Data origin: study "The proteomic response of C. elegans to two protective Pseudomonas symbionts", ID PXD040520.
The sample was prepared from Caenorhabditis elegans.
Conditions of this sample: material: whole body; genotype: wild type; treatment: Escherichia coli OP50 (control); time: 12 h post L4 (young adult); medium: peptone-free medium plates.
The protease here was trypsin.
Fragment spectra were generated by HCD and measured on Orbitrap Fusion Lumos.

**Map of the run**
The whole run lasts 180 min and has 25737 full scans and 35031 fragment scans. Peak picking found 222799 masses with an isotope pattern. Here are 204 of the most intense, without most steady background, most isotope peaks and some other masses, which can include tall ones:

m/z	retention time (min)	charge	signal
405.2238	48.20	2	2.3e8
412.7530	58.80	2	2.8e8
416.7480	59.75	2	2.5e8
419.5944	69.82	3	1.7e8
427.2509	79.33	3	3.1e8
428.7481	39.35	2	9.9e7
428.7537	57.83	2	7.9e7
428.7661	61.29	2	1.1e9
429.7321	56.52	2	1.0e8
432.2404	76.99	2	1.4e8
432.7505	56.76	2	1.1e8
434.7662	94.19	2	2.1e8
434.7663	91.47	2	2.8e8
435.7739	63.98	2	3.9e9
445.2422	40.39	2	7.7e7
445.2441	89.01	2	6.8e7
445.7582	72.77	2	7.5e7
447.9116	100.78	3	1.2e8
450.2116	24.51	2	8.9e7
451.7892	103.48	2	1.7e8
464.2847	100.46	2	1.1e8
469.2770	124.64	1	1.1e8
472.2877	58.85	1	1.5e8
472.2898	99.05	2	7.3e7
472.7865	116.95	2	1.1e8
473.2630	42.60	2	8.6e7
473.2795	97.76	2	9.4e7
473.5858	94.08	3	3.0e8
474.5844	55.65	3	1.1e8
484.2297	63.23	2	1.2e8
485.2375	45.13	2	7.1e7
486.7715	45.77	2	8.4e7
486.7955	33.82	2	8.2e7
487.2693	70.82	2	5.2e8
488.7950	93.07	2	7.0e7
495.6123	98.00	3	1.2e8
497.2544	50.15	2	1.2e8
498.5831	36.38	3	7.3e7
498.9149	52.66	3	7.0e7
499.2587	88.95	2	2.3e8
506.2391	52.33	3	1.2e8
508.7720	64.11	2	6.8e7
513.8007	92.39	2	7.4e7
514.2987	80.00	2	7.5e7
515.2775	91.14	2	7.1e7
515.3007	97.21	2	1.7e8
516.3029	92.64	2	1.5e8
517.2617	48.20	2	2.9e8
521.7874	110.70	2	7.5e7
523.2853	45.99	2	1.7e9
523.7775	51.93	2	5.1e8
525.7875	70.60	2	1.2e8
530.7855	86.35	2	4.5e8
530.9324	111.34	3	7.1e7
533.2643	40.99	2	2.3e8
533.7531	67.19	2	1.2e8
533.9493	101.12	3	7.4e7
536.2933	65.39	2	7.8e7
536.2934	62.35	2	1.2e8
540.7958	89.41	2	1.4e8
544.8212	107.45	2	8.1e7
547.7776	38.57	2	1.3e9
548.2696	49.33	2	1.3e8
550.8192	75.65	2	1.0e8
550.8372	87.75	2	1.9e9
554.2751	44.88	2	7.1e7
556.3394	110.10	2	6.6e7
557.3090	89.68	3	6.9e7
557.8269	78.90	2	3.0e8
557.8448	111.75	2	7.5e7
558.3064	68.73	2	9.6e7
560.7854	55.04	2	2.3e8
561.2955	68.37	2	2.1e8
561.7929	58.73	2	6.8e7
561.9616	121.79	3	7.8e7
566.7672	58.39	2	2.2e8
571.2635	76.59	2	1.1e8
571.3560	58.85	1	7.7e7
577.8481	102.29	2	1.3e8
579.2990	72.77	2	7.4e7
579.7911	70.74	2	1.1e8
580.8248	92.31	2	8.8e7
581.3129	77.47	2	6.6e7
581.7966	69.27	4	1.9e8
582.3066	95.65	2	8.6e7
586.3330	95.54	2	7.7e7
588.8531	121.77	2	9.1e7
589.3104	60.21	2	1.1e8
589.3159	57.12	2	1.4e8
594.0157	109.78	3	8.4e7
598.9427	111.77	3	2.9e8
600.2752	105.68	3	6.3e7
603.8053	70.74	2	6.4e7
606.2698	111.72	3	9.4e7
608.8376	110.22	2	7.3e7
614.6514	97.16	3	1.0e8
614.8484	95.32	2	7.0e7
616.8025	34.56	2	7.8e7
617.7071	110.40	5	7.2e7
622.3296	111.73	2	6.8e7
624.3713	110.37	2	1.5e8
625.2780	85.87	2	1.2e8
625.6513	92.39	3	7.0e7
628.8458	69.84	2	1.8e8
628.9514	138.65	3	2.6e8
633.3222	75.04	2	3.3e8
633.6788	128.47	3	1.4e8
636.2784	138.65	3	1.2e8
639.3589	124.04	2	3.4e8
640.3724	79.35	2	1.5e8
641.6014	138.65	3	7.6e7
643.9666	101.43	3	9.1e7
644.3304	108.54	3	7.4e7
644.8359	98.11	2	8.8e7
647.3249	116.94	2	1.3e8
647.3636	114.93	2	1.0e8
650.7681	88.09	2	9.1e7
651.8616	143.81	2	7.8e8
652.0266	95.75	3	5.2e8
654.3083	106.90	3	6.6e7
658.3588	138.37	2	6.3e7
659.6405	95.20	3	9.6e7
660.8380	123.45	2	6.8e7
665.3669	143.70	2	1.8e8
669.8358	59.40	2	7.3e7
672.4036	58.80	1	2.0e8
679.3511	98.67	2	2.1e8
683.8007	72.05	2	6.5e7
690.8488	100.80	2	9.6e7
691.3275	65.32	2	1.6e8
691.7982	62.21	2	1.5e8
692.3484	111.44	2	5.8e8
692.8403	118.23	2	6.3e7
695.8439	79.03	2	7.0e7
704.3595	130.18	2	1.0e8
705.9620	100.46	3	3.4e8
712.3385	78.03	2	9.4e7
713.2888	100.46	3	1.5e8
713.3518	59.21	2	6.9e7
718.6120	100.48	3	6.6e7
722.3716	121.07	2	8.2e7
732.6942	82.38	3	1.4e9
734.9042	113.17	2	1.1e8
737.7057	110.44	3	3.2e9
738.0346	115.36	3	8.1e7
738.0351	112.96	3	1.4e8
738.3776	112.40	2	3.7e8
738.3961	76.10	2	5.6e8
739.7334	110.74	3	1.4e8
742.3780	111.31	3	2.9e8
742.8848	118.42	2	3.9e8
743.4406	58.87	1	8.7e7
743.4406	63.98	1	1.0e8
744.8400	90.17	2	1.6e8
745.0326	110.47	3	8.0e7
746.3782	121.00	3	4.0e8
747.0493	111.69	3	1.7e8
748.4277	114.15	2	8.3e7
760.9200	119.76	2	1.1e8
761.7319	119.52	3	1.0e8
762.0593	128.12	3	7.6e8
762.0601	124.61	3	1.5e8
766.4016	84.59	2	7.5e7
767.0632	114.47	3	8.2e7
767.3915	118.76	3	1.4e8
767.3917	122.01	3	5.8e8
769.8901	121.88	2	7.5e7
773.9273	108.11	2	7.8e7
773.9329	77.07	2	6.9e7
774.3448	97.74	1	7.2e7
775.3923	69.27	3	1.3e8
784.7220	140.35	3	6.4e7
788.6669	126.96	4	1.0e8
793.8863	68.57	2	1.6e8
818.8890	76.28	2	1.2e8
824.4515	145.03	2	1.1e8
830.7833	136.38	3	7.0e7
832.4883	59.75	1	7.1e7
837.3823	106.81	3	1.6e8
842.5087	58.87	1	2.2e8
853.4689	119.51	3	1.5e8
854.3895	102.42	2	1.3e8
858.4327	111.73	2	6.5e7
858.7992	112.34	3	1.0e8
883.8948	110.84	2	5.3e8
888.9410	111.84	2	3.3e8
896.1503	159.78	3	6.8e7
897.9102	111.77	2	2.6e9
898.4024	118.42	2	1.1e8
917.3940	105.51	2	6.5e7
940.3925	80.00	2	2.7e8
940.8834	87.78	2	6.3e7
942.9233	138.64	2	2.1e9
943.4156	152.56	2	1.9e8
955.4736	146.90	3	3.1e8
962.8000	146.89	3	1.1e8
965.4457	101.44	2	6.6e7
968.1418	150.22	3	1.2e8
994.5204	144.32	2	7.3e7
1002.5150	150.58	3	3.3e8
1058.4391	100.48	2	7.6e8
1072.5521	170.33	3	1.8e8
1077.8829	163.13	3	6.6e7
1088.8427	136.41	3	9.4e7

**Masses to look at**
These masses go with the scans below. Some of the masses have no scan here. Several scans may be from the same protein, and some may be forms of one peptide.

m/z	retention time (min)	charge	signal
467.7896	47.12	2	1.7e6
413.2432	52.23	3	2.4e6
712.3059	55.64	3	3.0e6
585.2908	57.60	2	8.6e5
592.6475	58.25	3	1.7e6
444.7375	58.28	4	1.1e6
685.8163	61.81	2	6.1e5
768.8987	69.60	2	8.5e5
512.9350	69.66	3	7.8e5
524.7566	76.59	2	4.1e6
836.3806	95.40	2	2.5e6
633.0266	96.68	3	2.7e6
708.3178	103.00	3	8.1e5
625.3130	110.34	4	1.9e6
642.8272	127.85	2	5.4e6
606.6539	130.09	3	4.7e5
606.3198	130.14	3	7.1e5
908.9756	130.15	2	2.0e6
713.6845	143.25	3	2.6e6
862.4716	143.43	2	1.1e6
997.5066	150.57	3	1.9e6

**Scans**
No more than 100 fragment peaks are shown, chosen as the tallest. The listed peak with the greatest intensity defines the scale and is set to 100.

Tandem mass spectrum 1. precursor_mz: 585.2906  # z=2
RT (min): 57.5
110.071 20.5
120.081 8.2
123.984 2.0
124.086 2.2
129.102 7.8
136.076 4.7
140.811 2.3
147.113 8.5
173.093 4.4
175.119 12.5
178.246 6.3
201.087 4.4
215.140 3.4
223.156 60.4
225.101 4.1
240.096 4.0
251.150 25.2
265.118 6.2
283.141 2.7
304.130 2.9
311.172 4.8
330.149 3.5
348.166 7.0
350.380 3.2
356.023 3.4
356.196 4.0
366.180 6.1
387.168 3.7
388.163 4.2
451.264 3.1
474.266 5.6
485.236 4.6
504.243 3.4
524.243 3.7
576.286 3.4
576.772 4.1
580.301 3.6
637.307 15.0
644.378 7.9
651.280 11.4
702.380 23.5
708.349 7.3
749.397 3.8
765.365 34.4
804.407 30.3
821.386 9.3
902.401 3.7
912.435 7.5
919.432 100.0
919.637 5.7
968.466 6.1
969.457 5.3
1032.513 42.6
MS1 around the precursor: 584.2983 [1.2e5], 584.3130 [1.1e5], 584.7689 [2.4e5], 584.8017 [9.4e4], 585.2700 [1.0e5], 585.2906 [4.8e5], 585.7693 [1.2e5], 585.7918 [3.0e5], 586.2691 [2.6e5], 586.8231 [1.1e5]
Fragment annotation: [(175.12, "y1"), (474.27, "y4"), (644.38, "y6"), (804.41, "y7"), (919.43, "y8"), (1032.51, "y9"), (251.15, "b2"), (366.18, "b3"), (902.40, "y8-NH3"), (348.17, "b3-H2O"), (223.16, "a2"), (576.29, "prec-H2O^2"), (576.77, "prec-NH3^2"), (388.16, "int(C(+57.02)GLG)"), (110.07, "immonium H")]
Candidates, best first:
1. HIDC(+57.02)GLGLER - firm

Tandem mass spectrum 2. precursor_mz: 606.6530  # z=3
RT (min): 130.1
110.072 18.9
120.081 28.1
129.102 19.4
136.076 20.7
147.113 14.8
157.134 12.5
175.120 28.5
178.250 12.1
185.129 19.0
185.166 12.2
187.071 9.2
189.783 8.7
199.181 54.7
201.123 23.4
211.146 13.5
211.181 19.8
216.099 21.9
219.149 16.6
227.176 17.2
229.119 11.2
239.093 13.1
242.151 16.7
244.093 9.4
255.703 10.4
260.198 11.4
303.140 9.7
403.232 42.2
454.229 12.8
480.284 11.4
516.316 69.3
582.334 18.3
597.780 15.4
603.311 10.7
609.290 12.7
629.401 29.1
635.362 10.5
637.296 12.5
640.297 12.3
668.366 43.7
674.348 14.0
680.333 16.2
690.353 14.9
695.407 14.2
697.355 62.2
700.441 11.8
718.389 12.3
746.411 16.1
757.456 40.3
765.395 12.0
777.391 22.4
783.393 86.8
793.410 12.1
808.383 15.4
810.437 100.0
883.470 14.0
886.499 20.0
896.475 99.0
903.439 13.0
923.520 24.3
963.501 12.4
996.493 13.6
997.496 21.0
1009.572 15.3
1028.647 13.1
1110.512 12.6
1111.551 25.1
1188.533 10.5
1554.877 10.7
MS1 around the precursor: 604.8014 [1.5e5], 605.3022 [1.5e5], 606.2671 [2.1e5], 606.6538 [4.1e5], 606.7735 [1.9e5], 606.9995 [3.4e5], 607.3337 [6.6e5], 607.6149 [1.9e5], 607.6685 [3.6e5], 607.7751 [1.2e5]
Fragment annotation: [(175.12, "y1"), (403.23, "y3"), (516.32, "y4"), (629.40, "y5"), (700.44, "y6"), (757.46, "y7"), (886.50, "y8"), (603.31, "b5"), (674.35, "b6"), (1188.53, "b12"), (777.39, "y15-NH3^2"), (219.15, "a2"), (242.15, "int(GAI)"), (120.08, "immonium F")]
Candidates, best first:
1. FVDQLAAGEEGAILLDR selected as M+1 - firm

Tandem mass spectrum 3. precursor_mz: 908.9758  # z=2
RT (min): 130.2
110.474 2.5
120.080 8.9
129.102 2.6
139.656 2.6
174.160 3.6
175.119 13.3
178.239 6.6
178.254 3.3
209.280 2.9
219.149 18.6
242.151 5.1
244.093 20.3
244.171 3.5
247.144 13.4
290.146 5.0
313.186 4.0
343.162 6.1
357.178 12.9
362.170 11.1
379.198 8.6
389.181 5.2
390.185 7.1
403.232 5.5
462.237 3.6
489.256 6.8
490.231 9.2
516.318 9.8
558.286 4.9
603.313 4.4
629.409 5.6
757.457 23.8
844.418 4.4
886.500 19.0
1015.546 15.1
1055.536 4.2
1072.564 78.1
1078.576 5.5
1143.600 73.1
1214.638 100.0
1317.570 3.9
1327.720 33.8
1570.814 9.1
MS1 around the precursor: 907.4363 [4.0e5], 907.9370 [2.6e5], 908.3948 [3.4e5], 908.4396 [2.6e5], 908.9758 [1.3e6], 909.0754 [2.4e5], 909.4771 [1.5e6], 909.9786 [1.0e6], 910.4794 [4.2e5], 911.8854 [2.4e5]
Fragment annotation: [(175.12, "y1"), (290.15, "y2"), (403.23, "y3"), (516.32, "y4"), (757.46, "y7"), (886.50, "y8"), (1015.55, "y9"), (1072.56, "y10"), (1143.60, "y11"), (1214.64, "y12"), (1327.72, "y13"), (1570.81, "y15"), (247.14, "b2"), (362.17, "b3"), (490.23, "b4"), (603.31, "b5"), (1055.54, "y10-NH3"), (219.15, "a2"), (462.24, "a4"), (242.15, "int(QL)"), (244.09, "int(DQ)"), (313.19, "int(QLA)"), (343.16, "int(VDQ)"), (357.18, "int(DQL)"), (120.08, "immonium F")]
Candidates, best first:
1. FVDQLAAGEEGAILLDR - firm

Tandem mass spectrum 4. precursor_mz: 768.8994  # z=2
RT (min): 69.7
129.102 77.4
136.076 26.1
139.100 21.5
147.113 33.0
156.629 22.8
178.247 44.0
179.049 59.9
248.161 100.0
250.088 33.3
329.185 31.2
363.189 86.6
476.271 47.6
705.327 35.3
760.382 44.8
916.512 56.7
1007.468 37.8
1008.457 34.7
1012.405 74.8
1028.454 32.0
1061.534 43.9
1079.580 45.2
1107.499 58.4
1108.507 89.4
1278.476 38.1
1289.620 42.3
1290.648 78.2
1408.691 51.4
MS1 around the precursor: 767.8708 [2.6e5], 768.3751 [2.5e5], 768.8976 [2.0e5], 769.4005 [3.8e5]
Fragment annotation: [(147.11, "y1"), (248.16, "y2"), (363.19, "y3"), (476.27, "y4"), (916.51, "y8"), (1079.58, "y9"), (1408.69, "y12"), (329.19, "b3"), (1061.53, "b9"), (1289.62, "b11"), (129.10, "y1-H2O"), (760.38, "prec-NH3^2"), (136.08, "immonium Y")]
Candidates, best first:
1. KAEEYAQQLIDTK - firm

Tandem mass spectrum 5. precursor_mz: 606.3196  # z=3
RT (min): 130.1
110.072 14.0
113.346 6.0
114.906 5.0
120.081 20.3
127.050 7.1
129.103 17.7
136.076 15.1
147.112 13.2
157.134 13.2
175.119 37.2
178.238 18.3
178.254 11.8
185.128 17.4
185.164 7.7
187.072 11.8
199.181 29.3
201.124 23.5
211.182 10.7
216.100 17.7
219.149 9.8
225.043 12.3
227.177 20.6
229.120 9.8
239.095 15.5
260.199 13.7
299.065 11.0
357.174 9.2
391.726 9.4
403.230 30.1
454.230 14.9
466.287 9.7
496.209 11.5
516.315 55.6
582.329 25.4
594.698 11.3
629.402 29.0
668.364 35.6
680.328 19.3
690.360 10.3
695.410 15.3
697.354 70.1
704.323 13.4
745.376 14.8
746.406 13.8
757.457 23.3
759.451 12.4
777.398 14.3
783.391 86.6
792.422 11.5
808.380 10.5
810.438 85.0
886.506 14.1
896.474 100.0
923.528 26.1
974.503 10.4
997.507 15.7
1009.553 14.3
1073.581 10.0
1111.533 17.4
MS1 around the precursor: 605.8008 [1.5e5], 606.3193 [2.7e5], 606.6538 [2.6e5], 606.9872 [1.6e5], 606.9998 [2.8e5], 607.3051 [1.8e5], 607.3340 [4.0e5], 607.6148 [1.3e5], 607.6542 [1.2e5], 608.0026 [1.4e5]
The same neutral mass as scan 3, in a different charge state and at about the same time. Recurring here: scan 3's y1, y3, y4, y7 and y8.
Fragment annotation: [(175.12, "y1"), (403.23, "y3"), (516.32, "y4"), (629.40, "y5"), (757.46, "y7"), (886.51, "y8"), (777.40, "y15-NH3^2"), (219.15, "a2"), (120.08, "immonium F")]
Candidates, best first:
1. FVDQLAAGEEGAILLDR - good

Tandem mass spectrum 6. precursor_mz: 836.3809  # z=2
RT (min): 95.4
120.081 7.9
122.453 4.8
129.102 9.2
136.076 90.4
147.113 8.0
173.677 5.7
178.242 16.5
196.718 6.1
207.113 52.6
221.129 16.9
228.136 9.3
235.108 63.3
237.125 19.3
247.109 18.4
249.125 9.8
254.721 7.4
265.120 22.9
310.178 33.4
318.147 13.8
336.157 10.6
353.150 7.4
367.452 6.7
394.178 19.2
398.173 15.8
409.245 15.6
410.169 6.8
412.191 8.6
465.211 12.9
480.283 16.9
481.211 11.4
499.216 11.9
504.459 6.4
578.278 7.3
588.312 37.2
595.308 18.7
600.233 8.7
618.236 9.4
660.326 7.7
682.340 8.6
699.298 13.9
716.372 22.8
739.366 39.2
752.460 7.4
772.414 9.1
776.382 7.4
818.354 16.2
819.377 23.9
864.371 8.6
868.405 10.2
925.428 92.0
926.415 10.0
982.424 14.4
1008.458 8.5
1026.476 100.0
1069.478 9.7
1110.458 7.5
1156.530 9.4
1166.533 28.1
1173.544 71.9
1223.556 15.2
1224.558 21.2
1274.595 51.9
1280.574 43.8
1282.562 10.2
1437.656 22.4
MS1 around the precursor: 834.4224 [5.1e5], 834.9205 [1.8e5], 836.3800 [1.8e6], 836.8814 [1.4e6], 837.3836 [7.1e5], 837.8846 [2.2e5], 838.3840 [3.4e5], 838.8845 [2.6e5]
Fragment annotation: [(147.11, "y1"), (310.18, "y2"), (409.25, "y3"), (480.28, "y4"), (595.31, "y5"), (682.34, "y6"), (739.37, "y7"), (868.41, "y8"), (925.43, "y9"), (1026.48, "y10"), (1173.54, "y11"), (1274.60, "y12"), (1437.66, "y13"), (235.11, "b2"), (398.17, "b3"), (499.22, "b4"), (129.10, "y1-H2O"), (578.28, "y5-NH3"), (1008.46, "y10-H2O"), (1156.53, "y11-NH3"), (481.21, "b4-H2O"), (207.11, "a2"), (221.13, "int(TF-CO)"), (237.13, "int(YT-CO)"), (247.11, "int(YT-H2O)"), (249.13, "int(TF)"), (265.12, "int(YT)"), (318.15, "int(AYT-H2O)"), (336.16, "int(AYT)"), (394.18, "int(YTF-H2O)"), (412.19, "int(YTF)"), (120.08, "immonium F"), (136.08, "immonium Y")]
Candidates, best first:
1. YAYTFTGEGSDAVYK - firm

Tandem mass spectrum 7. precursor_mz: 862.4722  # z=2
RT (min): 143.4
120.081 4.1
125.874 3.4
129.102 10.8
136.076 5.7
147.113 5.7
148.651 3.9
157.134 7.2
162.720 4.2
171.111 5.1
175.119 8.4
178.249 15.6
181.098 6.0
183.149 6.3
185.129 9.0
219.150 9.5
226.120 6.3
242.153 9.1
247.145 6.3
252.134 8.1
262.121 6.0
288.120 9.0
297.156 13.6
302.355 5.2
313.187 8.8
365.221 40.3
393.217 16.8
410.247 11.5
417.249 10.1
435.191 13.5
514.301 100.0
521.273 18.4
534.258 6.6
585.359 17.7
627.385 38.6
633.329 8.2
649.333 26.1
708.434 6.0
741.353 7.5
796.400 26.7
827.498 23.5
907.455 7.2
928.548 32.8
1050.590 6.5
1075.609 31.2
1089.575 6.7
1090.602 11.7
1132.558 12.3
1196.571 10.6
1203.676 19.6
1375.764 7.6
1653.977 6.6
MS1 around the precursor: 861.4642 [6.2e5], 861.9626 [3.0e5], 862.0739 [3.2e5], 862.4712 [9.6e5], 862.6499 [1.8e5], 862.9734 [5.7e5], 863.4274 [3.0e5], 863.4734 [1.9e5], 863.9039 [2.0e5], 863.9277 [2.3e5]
Fragment annotation: [(147.11, "y1"), (417.25, "y4"), (514.30, "y5"), (627.39, "y6"), (827.50, "y8"), (928.55, "y9"), (1075.61, "y10"), (1203.68, "y11"), (393.22, "b4"), (521.27, "b5"), (649.33, "b6"), (796.40, "b7"), (129.10, "y1-H2O"), (262.12, "b3-H2O"), (181.10, "a2"), (252.13, "a3"), (365.22, "a4"), (157.13, "int(AL-CO)"), (185.13, "int(AL)"), (242.15, "int(LQ)"), (297.16, "int(PAQ)"), (313.19, "int(ALQ)"), (120.08, "immonium F")]
Candidates, best first:
1. (-17.03)-QPALQQFTTVLPAQAK - firm

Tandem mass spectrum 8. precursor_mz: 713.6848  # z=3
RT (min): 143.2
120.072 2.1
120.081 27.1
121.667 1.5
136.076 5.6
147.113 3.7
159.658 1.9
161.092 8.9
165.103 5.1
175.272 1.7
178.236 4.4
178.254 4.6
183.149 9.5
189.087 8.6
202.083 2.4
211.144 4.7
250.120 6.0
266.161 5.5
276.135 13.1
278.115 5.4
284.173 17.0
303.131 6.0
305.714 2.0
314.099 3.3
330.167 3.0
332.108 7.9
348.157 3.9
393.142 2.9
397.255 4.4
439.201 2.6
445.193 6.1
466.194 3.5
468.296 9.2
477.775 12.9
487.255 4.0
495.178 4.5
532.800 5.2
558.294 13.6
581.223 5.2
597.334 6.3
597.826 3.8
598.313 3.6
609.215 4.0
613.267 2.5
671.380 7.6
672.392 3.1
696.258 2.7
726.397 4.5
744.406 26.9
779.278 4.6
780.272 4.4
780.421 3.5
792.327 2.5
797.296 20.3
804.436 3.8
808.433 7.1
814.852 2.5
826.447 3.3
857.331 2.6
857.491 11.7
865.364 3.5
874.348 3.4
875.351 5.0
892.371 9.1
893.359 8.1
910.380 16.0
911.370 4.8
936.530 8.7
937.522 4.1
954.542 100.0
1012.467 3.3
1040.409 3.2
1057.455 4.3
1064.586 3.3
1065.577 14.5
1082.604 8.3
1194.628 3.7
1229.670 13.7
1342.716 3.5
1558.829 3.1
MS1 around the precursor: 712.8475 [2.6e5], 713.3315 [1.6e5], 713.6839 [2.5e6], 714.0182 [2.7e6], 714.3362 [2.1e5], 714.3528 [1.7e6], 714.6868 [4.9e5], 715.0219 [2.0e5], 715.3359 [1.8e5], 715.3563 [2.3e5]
Fragment annotation: [(147.11, "y1"), (284.17, "y2"), (397.26, "y3"), (468.30, "y4"), (597.33, "y5"), (744.41, "y6"), (857.49, "y7"), (954.54, "y8"), (477.78, "y8^2"), (1082.60, "y9"), (1229.67, "y10"), (1558.83, "y13"), (189.09, "b2"), (303.13, "b3"), (466.19, "b4"), (581.22, "b5"), (797.30, "b7"), (910.38, "b8"), (1057.46, "b9"), (266.16, "y2-H2O"), (726.40, "y6-H2O"), (936.53, "y8-H2O"), (937.52, "y8-NH3"), (1064.59, "y9-H2O"), (1065.58, "y9-NH3"), (532.80, "y9-H2O^2"), (779.28, "b7-H2O"), (780.27, "b7-NH3"), (892.37, "b8-H2O"), (893.36, "b8-NH3"), (161.09, "a2"), (183.15, "int(PI-CO)"), (202.08, "int(SN)"), (211.14, "int(PI)"), (250.12, "int(NY-CO)"), (276.14, "int(FQ)"), (278.12, "int(NY)"), (314.10, "int(DTD-H2O)"), (330.17, "int(TDI)"), (332.11, "int(DTD)"), (348.16, "int(FEA)"), (393.14, "int(NYD)"), (445.19, "int(DTDI)"), (487.26, "int(PIFE)"), (558.29, "int(PIFEA)"), (671.38, "int(PIFEAI)"), (120.08, "immonium F"), (136.08, "immonium Y")]
Candidates, best first:
1. TSNYDTDIFQPIFEAIHK - firm

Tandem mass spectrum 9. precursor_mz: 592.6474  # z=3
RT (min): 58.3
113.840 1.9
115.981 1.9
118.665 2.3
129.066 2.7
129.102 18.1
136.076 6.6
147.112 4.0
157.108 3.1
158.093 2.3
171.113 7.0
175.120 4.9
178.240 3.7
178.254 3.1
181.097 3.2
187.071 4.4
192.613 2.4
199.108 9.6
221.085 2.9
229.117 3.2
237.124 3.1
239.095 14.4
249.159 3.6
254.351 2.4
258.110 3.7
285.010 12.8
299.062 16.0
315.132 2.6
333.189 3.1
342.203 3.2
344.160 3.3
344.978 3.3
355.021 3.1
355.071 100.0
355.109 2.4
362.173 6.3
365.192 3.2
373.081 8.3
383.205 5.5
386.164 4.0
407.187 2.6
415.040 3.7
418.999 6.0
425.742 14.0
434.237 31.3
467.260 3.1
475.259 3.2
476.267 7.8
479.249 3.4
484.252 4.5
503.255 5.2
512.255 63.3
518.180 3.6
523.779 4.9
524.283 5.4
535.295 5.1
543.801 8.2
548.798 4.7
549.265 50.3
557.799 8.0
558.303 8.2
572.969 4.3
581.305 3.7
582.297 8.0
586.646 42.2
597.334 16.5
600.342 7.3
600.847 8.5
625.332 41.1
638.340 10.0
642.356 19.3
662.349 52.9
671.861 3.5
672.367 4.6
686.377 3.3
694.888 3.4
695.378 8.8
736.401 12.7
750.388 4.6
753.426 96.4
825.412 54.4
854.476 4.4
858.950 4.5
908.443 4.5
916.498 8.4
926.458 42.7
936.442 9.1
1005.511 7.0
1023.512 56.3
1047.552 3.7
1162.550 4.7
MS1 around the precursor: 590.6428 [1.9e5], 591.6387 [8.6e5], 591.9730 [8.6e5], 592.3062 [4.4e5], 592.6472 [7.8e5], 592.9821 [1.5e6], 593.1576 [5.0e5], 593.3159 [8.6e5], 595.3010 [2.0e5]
Fragment annotation: [(175.12, "y1"), (333.19, "y3"), (434.24, "y4"), (549.27, "y5"), (662.35, "y6"), (825.41, "y7"), (926.46, "y8"), (1023.51, "y9"), (383.21, "b3"), (625.33, "b5"), (753.43, "b6"), (425.74, "b7^2"), (476.27, "b8^2"), (557.80, "b9^2"), (671.86, "b11^2"), (157.11, "y1-H2O"), (158.09, "y1-NH3"), (908.44, "y8-H2O"), (1005.51, "y9-H2O"), (503.26, "y9-H2O^2"), (365.19, "b3-H2O"), (736.40, "b6-NH3"), (467.26, "b8-H2O^2"), (548.80, "b9-H2O^2"), (597.33, "a5"), (586.65, "prec-H2O^3"), (171.11, "int(PT-CO)"), (181.10, "int(PT-H2O)"), (199.11, "int(PT)"), (229.12, "int(LD)"), (344.16, "int(PTY-H2O)"), (362.17, "int(PTY)"), (475.26, "int(PTYL)"), (136.08, "immonium Y"), (558.30, "b9^2 M+1"), (672.37, "b11^2 M+1")]
Candidates, best first:
1. RPEELKPTYLDTTGR - firm

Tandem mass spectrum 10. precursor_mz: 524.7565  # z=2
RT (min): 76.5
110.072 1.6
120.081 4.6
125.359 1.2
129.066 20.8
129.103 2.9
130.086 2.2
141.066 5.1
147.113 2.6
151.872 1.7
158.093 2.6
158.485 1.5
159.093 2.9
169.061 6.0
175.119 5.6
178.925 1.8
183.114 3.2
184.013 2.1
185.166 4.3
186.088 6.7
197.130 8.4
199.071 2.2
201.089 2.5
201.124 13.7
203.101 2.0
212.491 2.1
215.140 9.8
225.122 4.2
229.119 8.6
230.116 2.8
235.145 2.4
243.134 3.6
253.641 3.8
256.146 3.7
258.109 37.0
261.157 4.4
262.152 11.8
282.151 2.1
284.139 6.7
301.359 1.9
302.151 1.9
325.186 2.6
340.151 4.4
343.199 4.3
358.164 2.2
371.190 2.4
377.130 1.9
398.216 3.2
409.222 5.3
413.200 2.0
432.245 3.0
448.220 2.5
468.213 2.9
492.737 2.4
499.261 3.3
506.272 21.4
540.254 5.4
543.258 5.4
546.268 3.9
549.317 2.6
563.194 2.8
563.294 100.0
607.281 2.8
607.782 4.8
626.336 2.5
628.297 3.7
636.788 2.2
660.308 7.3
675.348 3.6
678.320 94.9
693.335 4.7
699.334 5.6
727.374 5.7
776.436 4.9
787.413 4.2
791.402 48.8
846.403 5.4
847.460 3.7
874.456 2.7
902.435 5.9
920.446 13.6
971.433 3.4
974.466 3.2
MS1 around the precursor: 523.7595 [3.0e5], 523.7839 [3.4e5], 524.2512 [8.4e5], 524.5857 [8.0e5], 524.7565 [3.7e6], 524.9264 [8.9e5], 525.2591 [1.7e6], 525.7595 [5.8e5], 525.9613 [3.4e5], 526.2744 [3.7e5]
Fragment annotation: [(175.12, "y1"), (262.15, "y2"), (409.22, "y3"), (506.27, "y4"), (563.29, "y5"), (282.15, "y5^2"), (678.32, "y6"), (791.40, "y7"), (920.45, "y8"), (129.07, "b2"), (258.11, "b3"), (371.19, "b4"), (158.09, "y1-NH3"), (546.27, "y5-NH3"), (660.31, "y6-H2O"), (902.44, "y8-H2O"), (974.47, "y9-NH3"), (468.21, "b5-H2O"), (230.12, "a3"), (343.20, "a4"), (201.09, "int(AE)"), (201.12, "int(LD-CO)"), (215.14, "int(EL-CO)"), (225.12, "int(EL-H2O)"), (229.12, "int(LD)"), (243.13, "int(EL)"), (302.15, "int(GPF)"), (340.15, "int(ELD-H2O)"), (358.16, "int(ELD)"), (120.08, "immonium F")]
Candidates, best first:
1. GAELDGPFSR - firm

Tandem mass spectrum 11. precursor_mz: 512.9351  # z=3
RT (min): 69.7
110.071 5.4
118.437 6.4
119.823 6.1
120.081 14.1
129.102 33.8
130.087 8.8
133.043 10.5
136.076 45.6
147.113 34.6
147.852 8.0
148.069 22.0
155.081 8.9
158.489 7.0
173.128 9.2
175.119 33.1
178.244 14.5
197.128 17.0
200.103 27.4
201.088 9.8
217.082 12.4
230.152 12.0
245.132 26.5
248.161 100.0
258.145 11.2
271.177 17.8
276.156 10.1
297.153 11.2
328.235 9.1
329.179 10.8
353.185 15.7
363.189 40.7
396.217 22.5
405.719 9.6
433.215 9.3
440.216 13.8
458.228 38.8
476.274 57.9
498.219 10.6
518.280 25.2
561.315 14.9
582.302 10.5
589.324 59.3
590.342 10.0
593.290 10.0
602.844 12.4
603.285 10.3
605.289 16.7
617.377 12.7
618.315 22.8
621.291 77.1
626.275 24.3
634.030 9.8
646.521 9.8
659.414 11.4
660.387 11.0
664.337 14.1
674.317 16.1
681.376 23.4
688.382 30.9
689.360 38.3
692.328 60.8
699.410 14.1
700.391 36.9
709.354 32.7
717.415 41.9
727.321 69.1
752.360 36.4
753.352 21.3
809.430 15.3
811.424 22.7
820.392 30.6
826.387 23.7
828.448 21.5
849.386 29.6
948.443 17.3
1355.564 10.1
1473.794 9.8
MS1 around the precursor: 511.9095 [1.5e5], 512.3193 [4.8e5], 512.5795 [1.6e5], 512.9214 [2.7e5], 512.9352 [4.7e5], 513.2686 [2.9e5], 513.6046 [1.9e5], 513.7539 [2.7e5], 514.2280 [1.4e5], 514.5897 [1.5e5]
The same neutral mass as scan 4, in a different charge state and at about the same time. The peaks in common include that scan's b3, y1, y2, y3 and y4.
Fragment annotation: [(147.11, "y1"), (248.16, "y2"), (363.19, "y3"), (476.27, "y4"), (717.42, "y6"), (329.18, "b3"), (458.23, "b4"), (621.29, "b5"), (692.33, "b6"), (820.39, "b7"), (948.44, "b8"), (129.10, "y1-H2O"), (130.09, "y1-NH3"), (230.15, "y2-H2O"), (699.41, "y6-H2O"), (700.39, "y6-NH3"), (828.45, "y7-NH3"), (440.22, "b4-H2O"), (603.29, "b5-H2O"), (674.32, "b6-H2O"), (664.34, "a6"), (136.08, "immonium Y")]
Candidates, best first:
1. KAEEYAQQLIDTK - firm

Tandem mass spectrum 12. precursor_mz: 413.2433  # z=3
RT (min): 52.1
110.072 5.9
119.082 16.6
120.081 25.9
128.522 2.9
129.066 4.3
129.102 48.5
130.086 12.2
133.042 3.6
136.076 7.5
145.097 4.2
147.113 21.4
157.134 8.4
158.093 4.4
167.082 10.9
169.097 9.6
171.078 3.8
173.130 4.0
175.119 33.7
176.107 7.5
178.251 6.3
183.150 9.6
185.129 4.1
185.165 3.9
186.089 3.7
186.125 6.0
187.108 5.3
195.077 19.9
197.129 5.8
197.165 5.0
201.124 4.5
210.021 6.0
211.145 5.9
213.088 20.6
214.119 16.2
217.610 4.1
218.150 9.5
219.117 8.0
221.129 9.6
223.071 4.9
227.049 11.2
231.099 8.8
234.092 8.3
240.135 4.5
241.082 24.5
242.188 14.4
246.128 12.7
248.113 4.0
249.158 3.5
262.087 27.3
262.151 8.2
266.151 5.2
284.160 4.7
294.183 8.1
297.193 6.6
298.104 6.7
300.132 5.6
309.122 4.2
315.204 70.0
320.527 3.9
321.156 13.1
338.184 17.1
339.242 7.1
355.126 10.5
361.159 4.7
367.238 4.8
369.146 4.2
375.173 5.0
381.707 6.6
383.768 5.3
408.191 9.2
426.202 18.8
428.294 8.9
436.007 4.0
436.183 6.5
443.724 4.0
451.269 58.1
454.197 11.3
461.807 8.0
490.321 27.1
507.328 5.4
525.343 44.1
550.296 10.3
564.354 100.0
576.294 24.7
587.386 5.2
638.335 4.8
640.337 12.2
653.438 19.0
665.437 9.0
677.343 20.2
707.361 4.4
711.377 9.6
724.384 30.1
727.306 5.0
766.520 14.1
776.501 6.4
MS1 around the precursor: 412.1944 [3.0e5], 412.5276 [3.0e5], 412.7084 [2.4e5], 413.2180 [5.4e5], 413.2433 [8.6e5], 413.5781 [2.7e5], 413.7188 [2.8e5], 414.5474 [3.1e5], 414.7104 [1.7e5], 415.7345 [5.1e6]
Fragment annotation: [(147.11, "y1"), (218.15, "y2"), (315.20, "y3"), (428.29, "y4"), (525.34, "y5"), (653.44, "y6"), (766.52, "y7"), (383.77, "y7^2"), (461.81, "y9^2"), (490.32, "y10^2"), (129.10, "y1-H2O"), (130.09, "y1-NH3"), (201.12, "y2-NH3"), (297.19, "y3-H2O"), (241.08, "b2-H2O"), (298.10, "b3-H2O"), (355.13, "b4-H2O"), (454.20, "b5-H2O"), (231.10, "a2"), (214.12, "int(GGV)"), (339.24, "int(LKP)")]
Candidates, best first:
1. EEGGVLKPLPAK - firm

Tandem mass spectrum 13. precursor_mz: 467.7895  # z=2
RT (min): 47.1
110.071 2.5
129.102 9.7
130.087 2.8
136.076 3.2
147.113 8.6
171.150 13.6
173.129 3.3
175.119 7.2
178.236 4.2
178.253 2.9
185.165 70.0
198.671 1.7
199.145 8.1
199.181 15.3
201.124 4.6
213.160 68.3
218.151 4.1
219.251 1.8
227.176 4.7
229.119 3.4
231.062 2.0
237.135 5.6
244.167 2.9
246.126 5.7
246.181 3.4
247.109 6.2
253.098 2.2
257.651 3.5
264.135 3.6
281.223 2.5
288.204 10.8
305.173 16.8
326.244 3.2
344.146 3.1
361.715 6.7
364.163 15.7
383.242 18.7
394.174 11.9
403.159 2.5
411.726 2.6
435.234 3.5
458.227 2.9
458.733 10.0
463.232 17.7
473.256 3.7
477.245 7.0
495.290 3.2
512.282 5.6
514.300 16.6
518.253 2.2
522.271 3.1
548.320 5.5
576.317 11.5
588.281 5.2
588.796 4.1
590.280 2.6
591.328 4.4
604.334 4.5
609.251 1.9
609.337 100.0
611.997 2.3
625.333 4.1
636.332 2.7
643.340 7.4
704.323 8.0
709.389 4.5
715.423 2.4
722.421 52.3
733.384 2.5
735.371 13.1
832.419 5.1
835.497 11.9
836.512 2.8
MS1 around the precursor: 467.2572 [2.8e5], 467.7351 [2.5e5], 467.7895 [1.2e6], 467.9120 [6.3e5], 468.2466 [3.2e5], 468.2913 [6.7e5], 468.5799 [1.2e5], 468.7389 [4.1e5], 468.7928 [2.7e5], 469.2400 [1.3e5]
Fragment annotation: [(147.11, "y1"), (246.18, "y2"), (383.24, "y3"), (512.28, "y4"), (609.34, "y5"), (305.17, "y5^2"), (722.42, "y6"), (361.72, "y6^2"), (835.50, "y7"), (213.16, "b2"), (326.24, "b3"), (129.10, "y1-H2O"), (130.09, "y1-NH3"), (591.33, "y5-H2O"), (185.17, "a2"), (199.18, "int(LL-CO)"), (227.18, "int(LL)"), (237.14, "int(HV)"), (364.16, "int(PEH)"), (463.23, "int(PEHV)"), (477.25, "int(LPEH)"), (110.07, "immonium H")]
Candidates, best first:
1. VLLPEHVK - firm

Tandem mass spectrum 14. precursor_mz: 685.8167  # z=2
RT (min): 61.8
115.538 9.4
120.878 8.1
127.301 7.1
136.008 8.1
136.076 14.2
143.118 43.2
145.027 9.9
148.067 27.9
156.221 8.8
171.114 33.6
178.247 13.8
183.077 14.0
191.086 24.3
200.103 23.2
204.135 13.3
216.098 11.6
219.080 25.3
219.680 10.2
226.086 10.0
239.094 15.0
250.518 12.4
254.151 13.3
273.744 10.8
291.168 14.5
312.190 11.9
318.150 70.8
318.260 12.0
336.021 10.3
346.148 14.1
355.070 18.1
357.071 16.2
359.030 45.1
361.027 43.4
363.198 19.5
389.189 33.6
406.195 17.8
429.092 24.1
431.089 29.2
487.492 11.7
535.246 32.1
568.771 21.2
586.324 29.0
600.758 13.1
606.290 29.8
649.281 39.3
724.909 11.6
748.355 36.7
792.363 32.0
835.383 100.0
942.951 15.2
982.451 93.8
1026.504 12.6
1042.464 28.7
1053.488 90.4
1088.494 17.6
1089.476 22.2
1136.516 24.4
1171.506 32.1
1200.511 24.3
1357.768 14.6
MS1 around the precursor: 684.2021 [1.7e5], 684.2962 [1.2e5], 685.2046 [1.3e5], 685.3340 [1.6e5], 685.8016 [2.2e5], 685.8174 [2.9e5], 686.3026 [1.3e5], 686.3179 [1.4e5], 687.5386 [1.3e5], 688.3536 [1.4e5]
Fragment annotation: [(204.14, "y2"), (291.17, "y3"), (406.20, "y4"), (649.28, "y6"), (748.36, "y7"), (835.38, "y8"), (982.45, "y9"), (1053.49, "y10"), (171.11, "b2"), (318.15, "b3"), (389.19, "b4"), (254.15, "b3-CH4SO"), (143.12, "a2"), (191.09, "int(M(+15.99)A-CO)"), (219.08, "int(M(+15.99)A)")]
Candidates, best first:
1. AVM(+15.99)AFSVNEDSGK - firm

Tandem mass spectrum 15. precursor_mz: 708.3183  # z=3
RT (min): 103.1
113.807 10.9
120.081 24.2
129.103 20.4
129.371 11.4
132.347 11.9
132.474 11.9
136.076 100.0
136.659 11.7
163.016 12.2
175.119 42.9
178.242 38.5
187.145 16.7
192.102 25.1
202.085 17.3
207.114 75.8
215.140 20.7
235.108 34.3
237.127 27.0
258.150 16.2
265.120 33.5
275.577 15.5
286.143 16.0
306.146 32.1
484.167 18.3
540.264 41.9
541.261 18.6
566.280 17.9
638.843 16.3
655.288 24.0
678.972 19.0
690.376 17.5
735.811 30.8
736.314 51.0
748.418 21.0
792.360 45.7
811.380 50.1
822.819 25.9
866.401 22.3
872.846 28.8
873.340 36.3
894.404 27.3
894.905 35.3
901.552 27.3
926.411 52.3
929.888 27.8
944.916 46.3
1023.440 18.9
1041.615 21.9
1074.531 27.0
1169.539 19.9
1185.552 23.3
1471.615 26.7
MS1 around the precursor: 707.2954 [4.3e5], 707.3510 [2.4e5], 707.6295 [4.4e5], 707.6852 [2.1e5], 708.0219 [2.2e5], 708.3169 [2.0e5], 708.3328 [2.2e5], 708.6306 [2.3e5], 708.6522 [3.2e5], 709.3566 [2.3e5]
Fragment annotation: [(175.12, "y1"), (540.26, "y4"), (655.29, "y5"), (811.38, "y7"), (926.41, "y8"), (1169.54, "y10"), (735.81, "y13^2"), (894.40, "y16^2"), (944.92, "y17^2"), (235.11, "b2"), (792.36, "b15^2"), (207.11, "a2"), (265.12, "int(YT)"), (286.14, "int(IGD)"), (306.15, "int(TGF)"), (120.08, "immonium F"), (136.08, "immonium Y"), (736.31, "y13^2 M+1"), (894.91, "y16^2 M+1")]
Candidates, best first:
1. AYTGFIGDEDKDGVDMAYR - firm

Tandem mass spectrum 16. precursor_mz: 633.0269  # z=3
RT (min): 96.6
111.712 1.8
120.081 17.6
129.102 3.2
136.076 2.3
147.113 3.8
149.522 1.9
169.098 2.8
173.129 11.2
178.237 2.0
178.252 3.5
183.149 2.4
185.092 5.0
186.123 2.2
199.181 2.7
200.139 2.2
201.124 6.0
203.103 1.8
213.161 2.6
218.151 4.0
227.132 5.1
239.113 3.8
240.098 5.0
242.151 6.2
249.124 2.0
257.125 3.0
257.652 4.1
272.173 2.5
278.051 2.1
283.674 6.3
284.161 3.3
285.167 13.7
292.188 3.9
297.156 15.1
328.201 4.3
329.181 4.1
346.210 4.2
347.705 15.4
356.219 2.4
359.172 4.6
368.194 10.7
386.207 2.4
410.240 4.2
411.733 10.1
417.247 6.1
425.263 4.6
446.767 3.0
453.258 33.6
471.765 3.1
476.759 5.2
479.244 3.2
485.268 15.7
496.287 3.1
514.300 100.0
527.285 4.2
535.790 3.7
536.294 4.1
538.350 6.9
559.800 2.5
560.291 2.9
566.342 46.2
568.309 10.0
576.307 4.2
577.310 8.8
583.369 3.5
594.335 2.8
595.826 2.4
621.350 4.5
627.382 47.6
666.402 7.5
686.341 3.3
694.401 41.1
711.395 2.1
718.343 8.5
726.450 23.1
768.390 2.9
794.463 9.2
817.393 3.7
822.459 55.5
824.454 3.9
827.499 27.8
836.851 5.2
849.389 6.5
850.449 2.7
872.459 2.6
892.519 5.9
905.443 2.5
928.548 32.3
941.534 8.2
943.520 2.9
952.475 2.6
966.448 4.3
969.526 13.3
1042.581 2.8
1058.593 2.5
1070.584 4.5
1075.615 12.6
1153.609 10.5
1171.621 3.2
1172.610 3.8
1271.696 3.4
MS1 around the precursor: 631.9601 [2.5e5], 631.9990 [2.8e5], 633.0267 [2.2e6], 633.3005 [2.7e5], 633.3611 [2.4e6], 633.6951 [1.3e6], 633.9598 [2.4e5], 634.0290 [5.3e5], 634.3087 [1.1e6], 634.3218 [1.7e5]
Against scan 7, the neutral mass is about 173.13 Da heavier. The peaks in common include that scan's y1, y4, y5, y6, y8, y9 and y10. Shifted by that mass: that scan's b4 to 566.34 (b5 here), b5 to 694.40 (b6 here), b6 to 822.46 (b7 here), b7 to 969.53 (b8 here).
Fragment annotation: [(147.11, "y1"), (218.15, "y2"), (346.21, "y3"), (417.25, "y4"), (514.30, "y5"), (257.65, "y5^2"), (627.38, "y6"), (726.45, "y7"), (827.50, "y8"), (928.55, "y9"), (1075.62, "y10"), (285.17, "b2"), (453.26, "b4"), (227.13, "b4^2"), (566.34, "b5"), (283.67, "b5^2"), (694.40, "b6"), (347.71, "b6^2"), (822.46, "b7"), (411.73, "b7^2"), (969.53, "b8"), (485.27, "b8^2"), (1070.58, "b9"), (535.79, "b9^2"), (1171.62, "b10"), (129.10, "y1-H2O"), (200.14, "y2-H2O"), (201.12, "y2-NH3"), (329.18, "y3-NH3"), (1058.59, "y10-NH3"), (476.76, "b8-NH3^2"), (1153.61, "b10-H2O"), (577.31, "b10-H2O^2"), (425.26, "a4"), (538.35, "a5"), (666.40, "a6"), (794.46, "a7"), (941.53, "a8"), (1042.58, "a9"), (169.10, "int(PA)"), (185.09, "int(TT-H2O)"), (203.10, "int(TT)"), (213.16, "int(VL)"), (242.15, "int(LQ)"), (249.12, "int(FT)"), (257.13, "int(QQ)"), (297.16, "int(QPA)"), (368.19, "int(PAQA)"), (410.24, "int(QPAL)"), (120.08, "immonium F"), (536.29, "b9^2 M+1")]
Candidates, best first:
1. RQPALQQFTTVLPAQAK - firm

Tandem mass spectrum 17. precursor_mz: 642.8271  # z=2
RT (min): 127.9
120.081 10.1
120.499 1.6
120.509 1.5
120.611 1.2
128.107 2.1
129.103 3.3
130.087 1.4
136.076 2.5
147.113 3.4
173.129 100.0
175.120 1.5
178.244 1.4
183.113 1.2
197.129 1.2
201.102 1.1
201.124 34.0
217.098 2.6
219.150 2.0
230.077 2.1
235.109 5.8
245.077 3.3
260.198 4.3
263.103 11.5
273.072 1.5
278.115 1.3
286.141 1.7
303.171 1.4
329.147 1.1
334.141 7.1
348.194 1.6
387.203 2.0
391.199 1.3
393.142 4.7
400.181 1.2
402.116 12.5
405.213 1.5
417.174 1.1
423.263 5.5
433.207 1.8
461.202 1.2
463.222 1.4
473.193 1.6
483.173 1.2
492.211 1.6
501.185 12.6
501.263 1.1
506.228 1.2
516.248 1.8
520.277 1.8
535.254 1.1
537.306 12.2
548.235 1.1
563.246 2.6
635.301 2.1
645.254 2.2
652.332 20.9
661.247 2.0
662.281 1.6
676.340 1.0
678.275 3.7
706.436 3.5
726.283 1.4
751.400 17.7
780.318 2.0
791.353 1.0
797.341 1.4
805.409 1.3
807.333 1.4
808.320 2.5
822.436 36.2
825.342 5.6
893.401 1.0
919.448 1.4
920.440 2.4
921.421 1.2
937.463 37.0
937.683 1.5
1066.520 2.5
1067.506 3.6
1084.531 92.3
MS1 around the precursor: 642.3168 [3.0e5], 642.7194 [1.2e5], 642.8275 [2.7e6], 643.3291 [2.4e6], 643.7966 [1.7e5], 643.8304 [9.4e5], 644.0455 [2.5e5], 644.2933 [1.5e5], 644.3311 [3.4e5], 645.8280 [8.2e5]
Fragment annotation: [(147.11, "y1"), (260.20, "y2"), (423.26, "y3"), (537.31, "y4"), (652.33, "y5"), (751.40, "y6"), (822.44, "y7"), (937.46, "y8"), (1084.53, "y9"), (201.12, "b2"), (348.19, "b3"), (463.22, "b4"), (129.10, "y1-H2O"), (130.09, "y1-NH3"), (520.28, "y4-NH3"), (635.30, "y5-NH3"), (805.41, "y7-NH3"), (919.45, "y8-H2O"), (920.44, "y8-NH3"), (1066.52, "y9-H2O"), (1067.51, "y9-NH3"), (183.11, "b2-H2O"), (516.25, "b5-H2O"), (173.13, "a2"), (230.08, "int(DN)"), (235.11, "int(FD-CO)"), (263.10, "int(FD)"), (278.12, "int(NY)"), (286.14, "int(DAV)"), (329.15, "int(VDN)"), (334.14, "int(FDA)"), (391.20, "int(NYL)"), (393.14, "int(DNY)"), (400.18, "int(AVDN)"), (433.21, "int(VFDA)"), (492.21, "int(VDNY)"), (506.23, "int(DNYL)"), (120.08, "immonium F"), (136.08, "immonium Y")]
Candidates, best first:
1. TVFDAVDNYLK - firm

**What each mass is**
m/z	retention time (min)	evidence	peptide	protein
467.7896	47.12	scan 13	VLLPEHVK	ribo-1
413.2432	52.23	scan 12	EEGGVLKPLPAK	aars-2
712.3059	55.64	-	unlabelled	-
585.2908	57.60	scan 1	HIDC(+57.02)GLGLER	aars-2
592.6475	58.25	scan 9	RPEELKPTYLDTTGR	ribo-1
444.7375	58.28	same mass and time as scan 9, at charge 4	RPEELKPTYLDTTGR	ribo-1
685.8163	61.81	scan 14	AVM(+15.99)AFSVNEDSGK	aars-2
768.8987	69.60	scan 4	KAEEYAQQLIDTK	aars-2
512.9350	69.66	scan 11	KAEEYAQQLIDTK	aars-2
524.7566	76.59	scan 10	GAELDGPFSR	ribo-1
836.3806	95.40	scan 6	YAYTFTGEGSDAVYK	aars-2
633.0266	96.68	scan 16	RQPALQQFTTVLPAQAK	ribo-1
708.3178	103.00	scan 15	AYTGFIGDEDKDGVDMAYR	aars-2
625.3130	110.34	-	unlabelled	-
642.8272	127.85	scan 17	TVFDAVDNYLK	ribo-1
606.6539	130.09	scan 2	FVDQLAAGEEGAILLDR selected as M+1	aars-2
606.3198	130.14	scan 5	FVDQLAAGEEGAILLDR	aars-2
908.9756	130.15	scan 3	FVDQLAAGEEGAILLDR	aars-2
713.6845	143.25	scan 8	TSNYDTDIFQPIFEAIHK	aars-2
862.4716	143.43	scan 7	(-17.03)-QPALQQFTTVLPAQAK	ribo-1
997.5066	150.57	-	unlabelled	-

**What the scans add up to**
- Scans 1, 2, 3, 4, 5, 6, 8, 11, 12, 14 and 15: 8 peptides of Alanine--tRNA ligase, cytoplasmic (aars-2, O01541). These scans cover residues 225-246, 255-272, 278-296, 488-502, 519-535, 652-664 and 890-902 of its 968 residues.
- Scans 7, 9, 10, 13, 16 and 17: 6 peptides of Dolichyl-diphosphooligosaccharide--protein glycosyltransferase subunit 1 (ribo-1, Q9GZH4). These scans cover residues 236-245, 256-272, 355-362, 375-389 and 541-551 of its 586 residues.